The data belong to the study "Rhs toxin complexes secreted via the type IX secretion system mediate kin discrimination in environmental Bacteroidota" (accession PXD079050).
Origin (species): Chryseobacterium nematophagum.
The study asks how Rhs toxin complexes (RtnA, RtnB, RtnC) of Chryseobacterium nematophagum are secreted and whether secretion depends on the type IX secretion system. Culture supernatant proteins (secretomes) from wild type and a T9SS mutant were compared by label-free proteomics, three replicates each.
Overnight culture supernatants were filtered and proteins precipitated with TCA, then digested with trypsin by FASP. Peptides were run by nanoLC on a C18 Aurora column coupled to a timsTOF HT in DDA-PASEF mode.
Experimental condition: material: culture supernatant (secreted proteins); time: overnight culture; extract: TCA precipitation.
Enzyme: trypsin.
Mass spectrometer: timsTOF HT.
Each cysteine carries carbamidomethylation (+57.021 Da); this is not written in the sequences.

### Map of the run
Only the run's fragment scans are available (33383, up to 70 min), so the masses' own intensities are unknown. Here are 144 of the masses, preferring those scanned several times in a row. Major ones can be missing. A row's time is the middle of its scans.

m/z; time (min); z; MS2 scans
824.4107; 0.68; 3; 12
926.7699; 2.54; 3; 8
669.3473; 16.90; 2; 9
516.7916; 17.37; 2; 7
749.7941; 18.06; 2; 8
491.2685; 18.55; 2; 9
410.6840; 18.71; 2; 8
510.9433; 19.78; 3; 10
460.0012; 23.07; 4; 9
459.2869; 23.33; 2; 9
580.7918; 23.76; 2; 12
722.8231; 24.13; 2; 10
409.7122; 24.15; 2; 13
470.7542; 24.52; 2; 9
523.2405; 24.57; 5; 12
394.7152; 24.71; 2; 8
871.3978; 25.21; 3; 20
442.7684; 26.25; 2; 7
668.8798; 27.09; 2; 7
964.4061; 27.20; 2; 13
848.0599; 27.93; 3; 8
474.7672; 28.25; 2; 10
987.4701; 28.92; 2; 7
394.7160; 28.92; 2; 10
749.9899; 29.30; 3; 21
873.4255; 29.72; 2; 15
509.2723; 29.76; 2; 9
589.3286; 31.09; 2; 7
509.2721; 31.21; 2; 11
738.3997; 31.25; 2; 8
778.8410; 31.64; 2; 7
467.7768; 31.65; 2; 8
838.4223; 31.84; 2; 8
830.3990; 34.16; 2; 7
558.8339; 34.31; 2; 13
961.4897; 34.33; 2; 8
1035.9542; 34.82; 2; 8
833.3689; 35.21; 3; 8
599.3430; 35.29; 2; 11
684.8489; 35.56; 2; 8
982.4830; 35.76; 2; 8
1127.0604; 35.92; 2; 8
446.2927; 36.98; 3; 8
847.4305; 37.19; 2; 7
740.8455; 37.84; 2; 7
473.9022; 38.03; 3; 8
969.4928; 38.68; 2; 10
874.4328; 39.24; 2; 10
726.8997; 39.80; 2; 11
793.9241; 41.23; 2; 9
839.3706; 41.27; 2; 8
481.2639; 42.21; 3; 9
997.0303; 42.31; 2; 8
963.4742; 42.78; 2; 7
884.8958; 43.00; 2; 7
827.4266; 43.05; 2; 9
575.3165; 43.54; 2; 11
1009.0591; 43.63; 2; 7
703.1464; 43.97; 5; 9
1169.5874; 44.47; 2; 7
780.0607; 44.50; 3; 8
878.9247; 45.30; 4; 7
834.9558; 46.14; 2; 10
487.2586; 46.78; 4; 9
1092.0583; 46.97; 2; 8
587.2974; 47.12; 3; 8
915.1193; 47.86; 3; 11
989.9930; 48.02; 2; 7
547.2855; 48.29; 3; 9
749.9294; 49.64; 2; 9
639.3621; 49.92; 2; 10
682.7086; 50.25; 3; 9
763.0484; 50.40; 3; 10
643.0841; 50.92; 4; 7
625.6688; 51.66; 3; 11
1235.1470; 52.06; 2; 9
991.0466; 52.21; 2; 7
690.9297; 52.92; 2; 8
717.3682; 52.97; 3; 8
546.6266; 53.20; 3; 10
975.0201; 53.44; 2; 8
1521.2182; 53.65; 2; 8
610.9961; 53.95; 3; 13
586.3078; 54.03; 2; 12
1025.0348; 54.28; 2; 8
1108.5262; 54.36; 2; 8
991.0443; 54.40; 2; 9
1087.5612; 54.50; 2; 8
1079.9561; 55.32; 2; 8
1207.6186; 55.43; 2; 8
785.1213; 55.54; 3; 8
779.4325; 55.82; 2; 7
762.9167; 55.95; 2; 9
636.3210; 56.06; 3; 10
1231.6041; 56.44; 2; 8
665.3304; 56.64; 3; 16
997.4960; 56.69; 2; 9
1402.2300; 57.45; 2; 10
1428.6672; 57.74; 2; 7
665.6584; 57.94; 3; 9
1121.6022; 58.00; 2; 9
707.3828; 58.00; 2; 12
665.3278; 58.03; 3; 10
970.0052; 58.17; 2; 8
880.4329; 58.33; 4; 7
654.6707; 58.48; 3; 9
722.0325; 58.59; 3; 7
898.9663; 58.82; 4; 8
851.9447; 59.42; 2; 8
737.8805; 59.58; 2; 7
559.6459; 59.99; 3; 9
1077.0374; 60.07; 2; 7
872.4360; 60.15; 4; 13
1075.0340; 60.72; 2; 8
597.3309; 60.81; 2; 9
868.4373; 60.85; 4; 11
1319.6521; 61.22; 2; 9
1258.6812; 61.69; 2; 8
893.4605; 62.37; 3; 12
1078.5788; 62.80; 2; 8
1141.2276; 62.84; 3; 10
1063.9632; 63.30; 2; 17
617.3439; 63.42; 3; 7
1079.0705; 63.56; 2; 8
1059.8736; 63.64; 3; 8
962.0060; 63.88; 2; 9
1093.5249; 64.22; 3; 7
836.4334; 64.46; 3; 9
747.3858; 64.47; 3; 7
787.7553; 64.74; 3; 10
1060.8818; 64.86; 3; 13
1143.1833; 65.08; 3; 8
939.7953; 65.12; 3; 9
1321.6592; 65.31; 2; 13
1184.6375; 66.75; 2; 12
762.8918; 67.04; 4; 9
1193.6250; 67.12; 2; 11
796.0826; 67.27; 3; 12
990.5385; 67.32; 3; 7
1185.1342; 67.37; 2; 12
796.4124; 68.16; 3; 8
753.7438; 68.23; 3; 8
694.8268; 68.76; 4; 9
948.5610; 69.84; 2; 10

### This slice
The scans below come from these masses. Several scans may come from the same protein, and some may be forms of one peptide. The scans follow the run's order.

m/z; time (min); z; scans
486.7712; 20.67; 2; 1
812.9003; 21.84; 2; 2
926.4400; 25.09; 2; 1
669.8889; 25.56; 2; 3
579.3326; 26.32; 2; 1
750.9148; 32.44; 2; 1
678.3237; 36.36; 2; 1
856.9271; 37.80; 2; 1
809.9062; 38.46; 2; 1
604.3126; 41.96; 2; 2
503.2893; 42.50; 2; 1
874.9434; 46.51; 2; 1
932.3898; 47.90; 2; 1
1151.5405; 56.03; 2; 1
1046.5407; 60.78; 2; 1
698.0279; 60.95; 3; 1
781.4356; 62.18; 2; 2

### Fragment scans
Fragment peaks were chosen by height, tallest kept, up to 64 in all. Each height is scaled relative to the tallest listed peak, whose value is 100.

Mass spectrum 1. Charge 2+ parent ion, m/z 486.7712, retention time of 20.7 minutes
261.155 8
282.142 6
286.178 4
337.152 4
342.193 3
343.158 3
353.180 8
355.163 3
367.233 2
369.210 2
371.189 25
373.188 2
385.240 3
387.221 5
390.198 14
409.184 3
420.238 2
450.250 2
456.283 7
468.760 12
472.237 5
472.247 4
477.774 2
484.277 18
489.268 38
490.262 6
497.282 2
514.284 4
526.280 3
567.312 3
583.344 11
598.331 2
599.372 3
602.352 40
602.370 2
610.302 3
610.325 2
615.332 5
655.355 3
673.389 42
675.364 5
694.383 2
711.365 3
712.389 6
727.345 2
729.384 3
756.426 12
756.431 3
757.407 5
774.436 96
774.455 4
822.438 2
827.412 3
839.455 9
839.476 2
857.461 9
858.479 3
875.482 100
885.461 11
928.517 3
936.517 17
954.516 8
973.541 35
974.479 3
Ion assignments: none made
Possible peptides: no peptide assigned

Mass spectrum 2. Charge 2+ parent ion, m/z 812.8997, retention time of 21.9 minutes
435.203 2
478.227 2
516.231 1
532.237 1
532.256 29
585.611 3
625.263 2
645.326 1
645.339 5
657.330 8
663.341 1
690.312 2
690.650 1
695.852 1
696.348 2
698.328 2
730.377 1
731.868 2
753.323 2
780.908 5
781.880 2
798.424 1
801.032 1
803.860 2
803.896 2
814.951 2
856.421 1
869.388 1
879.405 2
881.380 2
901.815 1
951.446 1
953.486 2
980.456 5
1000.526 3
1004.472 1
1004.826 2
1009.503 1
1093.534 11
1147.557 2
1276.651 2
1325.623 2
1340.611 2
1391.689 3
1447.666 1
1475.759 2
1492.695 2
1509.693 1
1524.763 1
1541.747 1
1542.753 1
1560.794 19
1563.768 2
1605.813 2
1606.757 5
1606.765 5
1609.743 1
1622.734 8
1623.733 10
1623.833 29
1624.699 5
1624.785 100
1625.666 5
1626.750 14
Ion assignments:
* 435.203 = y3
* 532.256 = y4
* 645.339 = y5
* 1000.526 = y8
* 1147.557 = y9
* 695.852 = y11^2+
* 478.227 = b4
* 625.263 = b5
* 753.323 = b6
* 881.380 = b7
* 980.456 = b8
* 1093.534 = b9
* 803.896 = precursor-18^2+
* 1624.785 = precursor
* 696.348 = y11^2+ 13C
Possible peptides:
1. YADKM(+15.99)QQVIPCQK [secure]
Source protein: Periplasmic heavy metal sensor (D1631_03330, A0A3M7TC51)

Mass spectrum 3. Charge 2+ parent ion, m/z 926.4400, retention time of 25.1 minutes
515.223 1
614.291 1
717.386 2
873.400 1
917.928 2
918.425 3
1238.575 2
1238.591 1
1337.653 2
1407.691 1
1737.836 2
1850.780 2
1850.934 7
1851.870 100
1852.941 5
Ion assignments:
* 717.386 = y6
* 1238.591 = y10
* 1337.653 = y11
* 1737.836 = y15
* 515.223 = b5
* 614.291 = b6
* 873.400 = b8
* 917.928 = precursor-17^2+
* 1851.870 = precursor
* 918.425 = precursor-17^2+ 13C
Possible peptides:
1. NSQNAVCVFDKQEGQK [probable]
Source protein: tRNA-2-methylthio-N(6)-dimethylallyladenosine synthase (miaB, A0A3M7LDP1)

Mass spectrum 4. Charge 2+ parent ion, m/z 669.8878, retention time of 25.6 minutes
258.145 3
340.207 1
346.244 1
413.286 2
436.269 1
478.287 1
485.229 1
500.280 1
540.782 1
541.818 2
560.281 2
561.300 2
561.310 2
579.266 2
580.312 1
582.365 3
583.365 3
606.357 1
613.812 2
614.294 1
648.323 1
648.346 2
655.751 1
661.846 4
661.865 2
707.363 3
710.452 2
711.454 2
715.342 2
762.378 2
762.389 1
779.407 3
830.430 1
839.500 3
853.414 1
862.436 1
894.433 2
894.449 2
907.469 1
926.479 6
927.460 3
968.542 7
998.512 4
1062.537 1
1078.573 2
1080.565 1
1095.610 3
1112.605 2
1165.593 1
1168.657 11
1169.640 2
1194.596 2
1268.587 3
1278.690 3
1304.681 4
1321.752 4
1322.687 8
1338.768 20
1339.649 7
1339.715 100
Ion assignments:
* 582.365 = y5
* 710.452 = y6
* 839.500 = y7
* 968.542 = y8
* 1168.657 = y10
* 258.145 = b3
* 500.280 = b5
* 1095.610 = b10
* 1078.573 = b10-17
* 1338.768 = precursor
Possible peptides:
1. AVSIEEKPLQPK [probable]
Source protein: Glucose-1-phosphate thymidylyltransferase (rfbA, A0A3M7LE89)

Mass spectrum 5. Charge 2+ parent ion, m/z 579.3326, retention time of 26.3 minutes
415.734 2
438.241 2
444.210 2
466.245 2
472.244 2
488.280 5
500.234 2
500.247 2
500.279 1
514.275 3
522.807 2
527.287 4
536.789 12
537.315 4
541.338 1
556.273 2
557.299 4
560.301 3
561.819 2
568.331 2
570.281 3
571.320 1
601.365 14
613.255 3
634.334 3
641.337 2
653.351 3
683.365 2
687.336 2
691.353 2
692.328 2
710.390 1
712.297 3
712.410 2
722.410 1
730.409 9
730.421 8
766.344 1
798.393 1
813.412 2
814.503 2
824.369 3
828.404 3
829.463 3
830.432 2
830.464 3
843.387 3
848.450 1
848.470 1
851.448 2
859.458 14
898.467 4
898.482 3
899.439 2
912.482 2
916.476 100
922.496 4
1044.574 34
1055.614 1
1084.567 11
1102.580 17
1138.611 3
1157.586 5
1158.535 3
Ion assignments:
* 488.280 = y4
* 601.365 = y5
* 730.409 = y6
* 859.458 = y7
* 916.476 = y8
* 1044.574 = y9
* 557.299 = b5
* 712.410 = y6-18
* 898.467 = y8-18
* 899.439 = y8-17
* 514.275 = y9-17^2+
* 653.351 = b6-17
* 444.210 = int. KGEE
Possible peptides:
1. LKGEELALER [secure]
Source protein: dTDP-4-dehydrorhamnose reductase (rfbD, A0A3M7LDA4)

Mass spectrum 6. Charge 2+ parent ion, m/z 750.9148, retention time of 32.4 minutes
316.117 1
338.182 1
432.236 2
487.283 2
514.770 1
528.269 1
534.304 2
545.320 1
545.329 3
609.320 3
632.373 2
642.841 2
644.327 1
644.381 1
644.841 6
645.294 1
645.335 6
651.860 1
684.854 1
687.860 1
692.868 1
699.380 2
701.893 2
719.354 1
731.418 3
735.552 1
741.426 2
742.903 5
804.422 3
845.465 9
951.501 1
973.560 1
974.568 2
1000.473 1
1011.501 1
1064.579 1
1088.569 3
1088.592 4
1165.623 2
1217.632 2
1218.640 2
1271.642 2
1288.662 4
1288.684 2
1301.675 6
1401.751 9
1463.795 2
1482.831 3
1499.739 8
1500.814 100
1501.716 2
Ion assignments:
* 432.236 = y3
* 545.320 = y4
* 644.381 = y5
* 731.418 = y6
* 845.465 = y7
* 973.560 = y8
* 487.283 = y8^2+
* 1088.592 = y9
* 1217.632 = y10
* 609.320 = y10^2+
* 1288.662 = y11
* 644.841 = y11^2+
* 1401.751 = y12
* 528.269 = b5
* 1271.642 = y11-17
* 692.868 = y12-17^2+
* 1500.814 = precursor
* 316.117 = int. AED
* 1218.640 = y10 13C
Possible peptides:
1. VLAEDKNSVIWAR [secure]
Source protein: Pectate lyase (pelA, A0A3M7L8R8)

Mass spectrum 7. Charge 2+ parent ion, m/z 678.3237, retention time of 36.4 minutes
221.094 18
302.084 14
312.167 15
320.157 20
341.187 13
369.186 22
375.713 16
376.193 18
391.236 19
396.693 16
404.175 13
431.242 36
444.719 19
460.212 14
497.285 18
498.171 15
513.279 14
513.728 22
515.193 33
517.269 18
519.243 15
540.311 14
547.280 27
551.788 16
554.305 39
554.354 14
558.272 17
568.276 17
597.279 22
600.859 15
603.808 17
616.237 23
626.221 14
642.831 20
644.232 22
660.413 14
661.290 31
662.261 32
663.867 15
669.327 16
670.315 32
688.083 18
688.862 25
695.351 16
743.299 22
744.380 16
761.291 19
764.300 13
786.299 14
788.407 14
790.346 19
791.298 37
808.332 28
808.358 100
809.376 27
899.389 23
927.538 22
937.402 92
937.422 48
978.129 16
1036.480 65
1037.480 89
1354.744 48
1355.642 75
Ion assignments:
* 431.242 = y3
* 661.290 = y5
* 808.358 = y6
* 937.402 = y7
* 1036.480 = y8
* 568.276 = y9^2+
* 221.094 = b2
* 320.157 = b3
* 695.351 = b6
* 790.346 = y6-18
* 515.193 = int. FDDH
Possible peptides:
1. YGVVEFDDHFK [secure]
Source protein: Glucose-1-phosphate thymidylyltransferase (rfbA, A0A3M7LE89)

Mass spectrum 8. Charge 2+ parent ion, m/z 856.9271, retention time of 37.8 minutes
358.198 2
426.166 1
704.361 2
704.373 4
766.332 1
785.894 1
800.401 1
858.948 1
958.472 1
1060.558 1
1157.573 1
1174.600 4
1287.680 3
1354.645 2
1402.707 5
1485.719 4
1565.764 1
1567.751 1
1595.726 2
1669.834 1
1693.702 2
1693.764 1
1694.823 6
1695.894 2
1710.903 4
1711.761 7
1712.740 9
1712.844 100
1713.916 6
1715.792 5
Ion assignments:
* 704.373 = y6
* 1060.558 = y9
* 1174.600 = y10
* 1287.680 = y11
* 1402.707 = y12
* 1565.764 = y13
* 426.166 = b3
* 1157.573 = y10-17
* 1712.844 = precursor
Possible peptides:
1. FYDINNNKPLFGDR [probable]
Source protein: Pectate lyase (pelA, A0A3M7L8R8)

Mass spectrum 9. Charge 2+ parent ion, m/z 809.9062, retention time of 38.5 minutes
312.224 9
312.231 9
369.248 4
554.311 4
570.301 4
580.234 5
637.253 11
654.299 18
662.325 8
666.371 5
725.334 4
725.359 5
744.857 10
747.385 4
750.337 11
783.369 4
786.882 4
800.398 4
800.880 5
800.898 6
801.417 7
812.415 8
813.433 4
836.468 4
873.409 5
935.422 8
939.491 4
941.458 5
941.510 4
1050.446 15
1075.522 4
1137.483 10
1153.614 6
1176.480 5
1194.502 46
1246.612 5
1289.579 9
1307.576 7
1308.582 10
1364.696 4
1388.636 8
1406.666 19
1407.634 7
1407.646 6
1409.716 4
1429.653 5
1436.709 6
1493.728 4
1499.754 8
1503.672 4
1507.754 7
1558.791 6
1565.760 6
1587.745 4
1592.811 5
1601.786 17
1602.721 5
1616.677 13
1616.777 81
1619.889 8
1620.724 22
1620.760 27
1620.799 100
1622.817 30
Ion assignments:
* 580.234 = y4
* 637.253 = y5
* 750.337 = y6
* 935.422 = y8
* 1050.446 = y9
* 1137.483 = y10
* 1194.502 = y11
* 1307.576 = y12
* 654.299 = y12^2+
* 1406.666 = y13
* 312.231 = b3
* 1153.614 = b12
* 1176.480 = y11-18
* 1289.579 = y12-18
* 1388.636 = y13-18
* 744.857 = y14-17^2+
* 666.371 = b7-18
* 800.898 = precursor-18^2+
* 369.248 = int. VVIG
* 1308.582 = y12 13C
Possible peptides:
1. IVVIGSN(+0.98)GQLGNCMR [secure]
Source protein: dTDP-4-dehydrorhamnose reductase (rfbD, A0A3M7LDA4)

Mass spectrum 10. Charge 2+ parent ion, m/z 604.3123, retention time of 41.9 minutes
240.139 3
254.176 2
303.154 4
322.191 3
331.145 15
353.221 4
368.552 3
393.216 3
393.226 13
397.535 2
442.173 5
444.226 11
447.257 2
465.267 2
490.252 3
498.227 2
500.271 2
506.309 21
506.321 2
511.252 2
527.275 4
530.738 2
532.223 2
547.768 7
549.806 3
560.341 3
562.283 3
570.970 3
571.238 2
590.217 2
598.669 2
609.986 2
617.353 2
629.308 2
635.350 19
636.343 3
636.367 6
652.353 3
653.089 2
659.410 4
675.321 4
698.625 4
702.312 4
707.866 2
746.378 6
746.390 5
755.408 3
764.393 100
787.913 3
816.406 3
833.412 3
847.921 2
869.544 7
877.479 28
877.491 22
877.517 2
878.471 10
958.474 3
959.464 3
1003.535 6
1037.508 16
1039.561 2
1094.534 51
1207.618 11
Ion assignments:
* 322.191 = y2
* 393.226 = y3
* 506.309 = y4
* 635.350 = y5
* 764.393 = y6
* 877.479 = y7
* 1037.508 = y8
* 1094.534 = y9
* 547.768 = y9^2+
* 331.145 = b3
* 444.226 = b4
* 702.312 = b6
* 746.378 = y6-18
* 1207.618 = precursor
Possible peptides:
1. IGCIEEIAFR [secure]
Source protein: Glucose-1-phosphate thymidylyltransferase (rfbA, A0A3M7LE89)

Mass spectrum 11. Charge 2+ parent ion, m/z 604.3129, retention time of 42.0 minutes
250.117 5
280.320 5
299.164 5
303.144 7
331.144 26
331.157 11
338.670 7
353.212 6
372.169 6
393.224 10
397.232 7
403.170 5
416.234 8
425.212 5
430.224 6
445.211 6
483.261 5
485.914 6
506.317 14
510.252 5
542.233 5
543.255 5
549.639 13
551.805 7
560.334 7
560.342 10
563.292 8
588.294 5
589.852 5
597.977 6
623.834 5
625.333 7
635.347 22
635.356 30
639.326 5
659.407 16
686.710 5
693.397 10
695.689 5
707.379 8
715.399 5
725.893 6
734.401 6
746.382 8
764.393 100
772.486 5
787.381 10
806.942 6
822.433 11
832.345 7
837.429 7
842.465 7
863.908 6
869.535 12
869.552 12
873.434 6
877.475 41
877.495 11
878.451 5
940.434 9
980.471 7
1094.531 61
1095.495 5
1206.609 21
Same precursor as scan 10 and at about the same time. Recurring here: scan 10's b3, y3, y5, y6, y7 and y9.
Ion assignments:
* 393.224 = y3
* 635.347 = y5
* 764.393 = y6
* 877.475 = y7
* 1094.531 = y9
* 331.144 = b3
* 746.382 = y6-18
* 510.252 = y8-18^2+
* 303.144 = a3
Possible peptides:
1. IGCIEEIAFR [secure]
Source protein: Glucose-1-phosphate thymidylyltransferase (rfbA, A0A3M7LE89)

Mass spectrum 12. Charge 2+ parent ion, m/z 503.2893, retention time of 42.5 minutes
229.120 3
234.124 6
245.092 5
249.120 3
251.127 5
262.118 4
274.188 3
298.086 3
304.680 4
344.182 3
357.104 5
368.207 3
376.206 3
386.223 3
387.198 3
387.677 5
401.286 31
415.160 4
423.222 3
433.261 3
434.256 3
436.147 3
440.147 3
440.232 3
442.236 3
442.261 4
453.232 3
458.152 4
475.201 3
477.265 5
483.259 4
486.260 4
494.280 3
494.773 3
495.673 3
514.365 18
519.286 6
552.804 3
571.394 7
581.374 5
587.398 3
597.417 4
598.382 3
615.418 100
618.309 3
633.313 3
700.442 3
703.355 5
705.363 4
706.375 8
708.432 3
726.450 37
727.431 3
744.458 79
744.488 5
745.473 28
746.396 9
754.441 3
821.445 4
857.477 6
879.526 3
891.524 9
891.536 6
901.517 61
Ion assignments:
* 401.286 = y3
* 514.365 = y4
* 615.418 = y5
* 744.458 = y6
* 891.524 = y7
* 262.118 = b2
* 726.450 = y6-18
* 727.431 = y6-17
* 245.092 = b2-17
* 234.124 = a2
* 494.280 = precursor-18^2+
* 494.773 = precursor-17^2+
* 344.182 = int. ETI
Possible peptides:
1. NFETIILR [secure]
Source protein: dTDP-4-dehydrorhamnose reductase (rfbD, A0A3M7LDA4)

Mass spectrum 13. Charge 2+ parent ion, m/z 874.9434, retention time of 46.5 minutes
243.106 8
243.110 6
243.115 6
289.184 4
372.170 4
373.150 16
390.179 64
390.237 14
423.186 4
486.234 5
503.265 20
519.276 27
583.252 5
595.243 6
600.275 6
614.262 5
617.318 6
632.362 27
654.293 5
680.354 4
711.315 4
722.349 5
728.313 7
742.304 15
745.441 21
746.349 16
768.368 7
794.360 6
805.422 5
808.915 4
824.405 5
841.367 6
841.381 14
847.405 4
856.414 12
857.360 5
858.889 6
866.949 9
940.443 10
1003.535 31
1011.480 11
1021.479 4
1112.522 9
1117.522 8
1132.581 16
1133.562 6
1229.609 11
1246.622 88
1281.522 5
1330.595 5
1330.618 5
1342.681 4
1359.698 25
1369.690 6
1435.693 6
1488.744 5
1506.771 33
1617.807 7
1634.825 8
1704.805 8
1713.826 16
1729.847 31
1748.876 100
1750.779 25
Ion assignments:
* 289.184 = y3
* 390.237 = y4
* 519.276 = y5
* 632.362 = y6
* 745.441 = y7
* 1003.535 = y9
* 1132.581 = y10
* 1246.622 = y11
* 1359.698 = y12
* 680.354 = y12^2+
* 1506.771 = y13
* 1634.825 = y14
* 243.110 = b2
* 390.179 = b3
* 503.265 = b4
* 746.349 = b6
* 1117.522 = b9
* 1229.609 = y11-17
* 1342.681 = y12-17
* 1488.744 = y13-18
* 1617.807 = y14-17
* 808.915 = y14-18^2+
* 372.170 = b3-18
* 373.150 = b3-17
* 486.234 = b4-17
* 600.275 = b5-17
* 1748.876 = precursor
Possible peptides:
1. NQFINEEELLETAAK [secure]
Source protein: Glucose-1-phosphate thymidylyltransferase (rfbA, A0A3M7LE89)

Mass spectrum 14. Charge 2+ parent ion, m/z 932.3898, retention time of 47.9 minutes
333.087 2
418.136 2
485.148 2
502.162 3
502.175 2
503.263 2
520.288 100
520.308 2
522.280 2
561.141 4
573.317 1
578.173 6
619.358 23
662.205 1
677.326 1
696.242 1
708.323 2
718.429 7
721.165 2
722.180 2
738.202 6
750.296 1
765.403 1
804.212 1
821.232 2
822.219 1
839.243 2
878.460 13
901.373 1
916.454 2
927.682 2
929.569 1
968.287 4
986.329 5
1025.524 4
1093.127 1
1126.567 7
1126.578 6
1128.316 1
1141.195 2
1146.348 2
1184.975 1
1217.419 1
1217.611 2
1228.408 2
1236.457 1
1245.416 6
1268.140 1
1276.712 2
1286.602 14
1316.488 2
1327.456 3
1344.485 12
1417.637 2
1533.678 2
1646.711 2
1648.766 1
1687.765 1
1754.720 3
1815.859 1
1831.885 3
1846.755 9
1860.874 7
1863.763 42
Ion assignments:
* 520.288 = y4
* 619.358 = y5
* 718.429 = y6
* 878.460 = y7
* 1025.524 = y8
* 1126.567 = y9
* 1286.602 = y10
* 1417.637 = y11
* 1646.711 = y13
* 333.087 = b3
* 578.173 = b5
* 738.202 = b6
* 839.243 = b7
* 1146.348 = b9
* 1245.416 = b10
* 1344.485 = b11
* 503.263 = y4-17
* 561.141 = b5-17
* 821.232 = b7-18
* 822.219 = b7-17
* 1327.456 = b11-17
* 1217.419 = a10
* 1316.488 = a11
* 1863.763 = precursor
Possible peptides:
1. GCDNMCTFCVVPFTR [secure]
Source protein: tRNA-2-methylthio-N(6)-dimethylallyladenosine synthase (miaB, A0A3M7LDP1)

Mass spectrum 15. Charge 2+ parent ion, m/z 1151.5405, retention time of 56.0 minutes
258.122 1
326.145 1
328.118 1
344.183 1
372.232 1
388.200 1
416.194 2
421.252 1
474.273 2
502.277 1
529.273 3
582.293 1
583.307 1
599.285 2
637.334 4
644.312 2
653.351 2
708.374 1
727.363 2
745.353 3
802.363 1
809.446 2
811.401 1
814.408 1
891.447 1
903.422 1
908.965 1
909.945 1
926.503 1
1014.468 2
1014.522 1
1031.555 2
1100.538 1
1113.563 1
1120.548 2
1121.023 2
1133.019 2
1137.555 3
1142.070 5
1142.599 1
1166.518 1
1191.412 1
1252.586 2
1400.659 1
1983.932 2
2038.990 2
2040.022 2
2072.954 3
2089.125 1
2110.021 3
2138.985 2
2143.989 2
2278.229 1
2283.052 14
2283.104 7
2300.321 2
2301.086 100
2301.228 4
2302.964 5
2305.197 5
Ion assignments:
* 421.252 = y3
* 637.334 = y5
* 708.374 = y6
* 1137.555 = y10
* 1252.586 = y11
* 2072.954 = y18
* 2143.989 = y19
* 416.194 = b4
* 529.273 = b5
* 644.312 = b6
* 745.353 = b7
* 802.363 = b8
* 903.422 = b9
* 1120.548 = y10-17
* 388.200 = a4
Possible peptides:
1. GTAWLDTGTFDSLNDASEFVR [probable]
Source protein: Glucose-1-phosphate thymidylyltransferase (rfbA, A0A3M7LE89)

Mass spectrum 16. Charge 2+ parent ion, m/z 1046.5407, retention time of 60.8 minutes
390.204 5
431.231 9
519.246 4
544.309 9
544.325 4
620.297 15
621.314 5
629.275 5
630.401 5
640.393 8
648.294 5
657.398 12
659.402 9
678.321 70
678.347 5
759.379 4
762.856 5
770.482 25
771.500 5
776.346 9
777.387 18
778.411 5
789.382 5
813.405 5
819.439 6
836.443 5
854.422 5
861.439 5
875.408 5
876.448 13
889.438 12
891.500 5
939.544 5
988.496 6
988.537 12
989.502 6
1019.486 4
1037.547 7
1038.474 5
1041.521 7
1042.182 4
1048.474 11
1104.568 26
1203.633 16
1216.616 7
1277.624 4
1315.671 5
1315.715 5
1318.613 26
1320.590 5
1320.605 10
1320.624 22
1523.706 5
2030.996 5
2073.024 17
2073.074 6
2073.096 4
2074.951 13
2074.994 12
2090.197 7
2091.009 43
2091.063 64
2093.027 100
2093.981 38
Ion assignments:
* 678.321 = y6
* 777.387 = y7
* 876.448 = y8
* 1104.568 = y10
* 1203.633 = y11
* 390.204 = b3
* 519.246 = b4
* 648.294 = b5
* 776.346 = b6
* 889.438 = b7
* 988.496 = b8
* 1216.616 = b10
* 1315.671 = b11
* 759.379 = y7-18
* 778.411 = y14-18^2+
* 620.297 = a5
* 861.439 = a7
* 1037.547 = precursor-18^2+
* 989.502 = b8 13C
Possible peptides:
1. FLEEEQLVDLVVGPDAYR [secure]
Source protein: tRNA-2-methylthio-N(6)-dimethylallyladenosine synthase (miaB, A0A3M7LDP1)

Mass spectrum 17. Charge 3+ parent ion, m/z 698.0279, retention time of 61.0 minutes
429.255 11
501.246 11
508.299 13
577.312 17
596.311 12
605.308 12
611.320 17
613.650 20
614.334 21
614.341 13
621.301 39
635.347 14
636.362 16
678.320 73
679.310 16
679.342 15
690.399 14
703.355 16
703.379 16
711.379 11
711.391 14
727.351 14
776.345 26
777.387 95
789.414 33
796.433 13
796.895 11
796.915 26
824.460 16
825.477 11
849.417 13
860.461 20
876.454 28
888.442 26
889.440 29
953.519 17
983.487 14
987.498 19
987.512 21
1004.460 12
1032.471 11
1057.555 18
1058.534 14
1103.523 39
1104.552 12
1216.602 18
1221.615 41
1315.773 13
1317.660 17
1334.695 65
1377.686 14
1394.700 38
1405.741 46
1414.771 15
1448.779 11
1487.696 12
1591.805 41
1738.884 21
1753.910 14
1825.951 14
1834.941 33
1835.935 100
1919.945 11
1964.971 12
The same neutral mass as scan 16, in a different charge state and at about the same time. The peaks in common include scan 16's b6, b7, b10, y6, y7, y8 and y10.
Ion assignments:
* 621.301 = y5
* 678.320 = y6
* 777.387 = y7
* 876.454 = y8
* 1104.552 = y10
* 776.345 = b6
* 889.440 = b7
* 1103.523 = b9
* 1216.602 = b10
* 1414.771 = b12
Possible peptides:
1. FLEEEQLVDLVVGPDAYR [probable]
Source protein: tRNA-2-methylthio-N(6)-dimethylallyladenosine synthase (miaB, A0A3M7LDP1)

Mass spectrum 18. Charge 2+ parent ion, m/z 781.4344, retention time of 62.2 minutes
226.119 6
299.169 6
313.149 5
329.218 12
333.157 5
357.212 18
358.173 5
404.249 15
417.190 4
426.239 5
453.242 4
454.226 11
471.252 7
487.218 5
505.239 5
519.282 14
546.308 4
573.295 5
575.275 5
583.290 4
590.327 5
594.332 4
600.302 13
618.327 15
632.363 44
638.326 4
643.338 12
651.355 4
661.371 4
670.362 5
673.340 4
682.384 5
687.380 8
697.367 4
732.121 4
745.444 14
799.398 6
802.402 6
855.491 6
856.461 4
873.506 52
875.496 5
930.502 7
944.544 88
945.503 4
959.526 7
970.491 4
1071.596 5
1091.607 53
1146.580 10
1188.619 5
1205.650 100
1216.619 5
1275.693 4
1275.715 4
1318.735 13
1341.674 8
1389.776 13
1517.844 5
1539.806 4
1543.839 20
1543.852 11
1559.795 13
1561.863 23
Ion assignments:
* 404.249 = y4
* 519.282 = y5
* 632.363 = y6
* 745.444 = y7
* 873.506 = y8
* 944.544 = y9
* 1091.607 = y10
* 546.308 = y10^2+
* 1205.650 = y11
* 1318.735 = y12
* 1389.776 = y13
* 357.212 = b4
* 471.252 = b5
* 618.327 = b6
* 930.502 = b9
* 855.491 = y8-18
* 1188.619 = y11-17
* 651.355 = y12-17^2+
* 226.119 = b3-18
* 453.242 = b5-18
* 454.226 = b5-17
* 329.218 = a4
* 590.327 = a6
* 1561.863 = precursor
* 299.169 = int. AIN
* 333.157 = int. NFA
Possible peptides:
1. ATAINFAQLLDSVAK [secure]
Source protein: tRNA-2-methylthio-N(6)-dimethylallyladenosine synthase (miaB, A0A3M7LDP1)

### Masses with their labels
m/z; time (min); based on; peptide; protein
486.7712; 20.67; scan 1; not assigned; -
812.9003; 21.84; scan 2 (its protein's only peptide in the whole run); YADKM(+15.99)QQVIPCQK; Periplasmic heavy metal sensor (A0A3M7TC51) (rests on one peptide)
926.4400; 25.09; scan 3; NSQNAVCVFDKQEGQK; miaB
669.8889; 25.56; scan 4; AVSIEEKPLQPK; rfbA
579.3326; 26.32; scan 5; LKGEELALER; rfbD
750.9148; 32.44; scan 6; VLAEDKNSVIWAR; pelA
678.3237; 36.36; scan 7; YGVVEFDDHFK; rfbA
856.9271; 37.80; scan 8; FYDINNNKPLFGDR; pelA
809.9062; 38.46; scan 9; IVVIGSN(+0.98)GQLGNCMR; rfbD
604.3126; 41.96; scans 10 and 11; IGCIEEIAFR; rfbA
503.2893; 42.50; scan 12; NFETIILR; rfbD
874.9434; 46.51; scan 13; NQFINEEELLETAAK; rfbA
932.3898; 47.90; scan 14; GCDNMCTFCVVPFTR; miaB
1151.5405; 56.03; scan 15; GTAWLDTGTFDSLNDASEFVR; rfbA
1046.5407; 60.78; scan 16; FLEEEQLVDLVVGPDAYR; miaB
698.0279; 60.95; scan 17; FLEEEQLVDLVVGPDAYR; miaB
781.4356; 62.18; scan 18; ATAINFAQLLDSVAK; miaB

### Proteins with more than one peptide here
- Scans 3, 14, 16, 17 and 18: 4 peptides of tRNA-2-methylthio-N(6)-dimethylallyladenosine synthase (miaB, A0A3M7LDP1). These scans cover residues 113-130, 178-192, 248-262 and 440-455 of its 476 residues.
- Scans 4, 7, 10, 11, 13 and 15: 5 peptides of Glucose-1-phosphate thymidylyltransferase (rfbA, A0A3M7LE89). These scans cover residues 142-164, 217-237 and 247-271 of its 287 residues.
- Scans 5, 9 and 12: 3 peptides of dTDP-4-dehydrorhamnose reductase (rfbD, A0A3M7LDA4). These scans cover residues 4-18 and 133-150 of its 286 residues.
- Scans 6 and 8: 2 peptides of Pectate lyase (pelA, A0A3M7L8R8). These scans cover residues 268-294 of its 339 residues.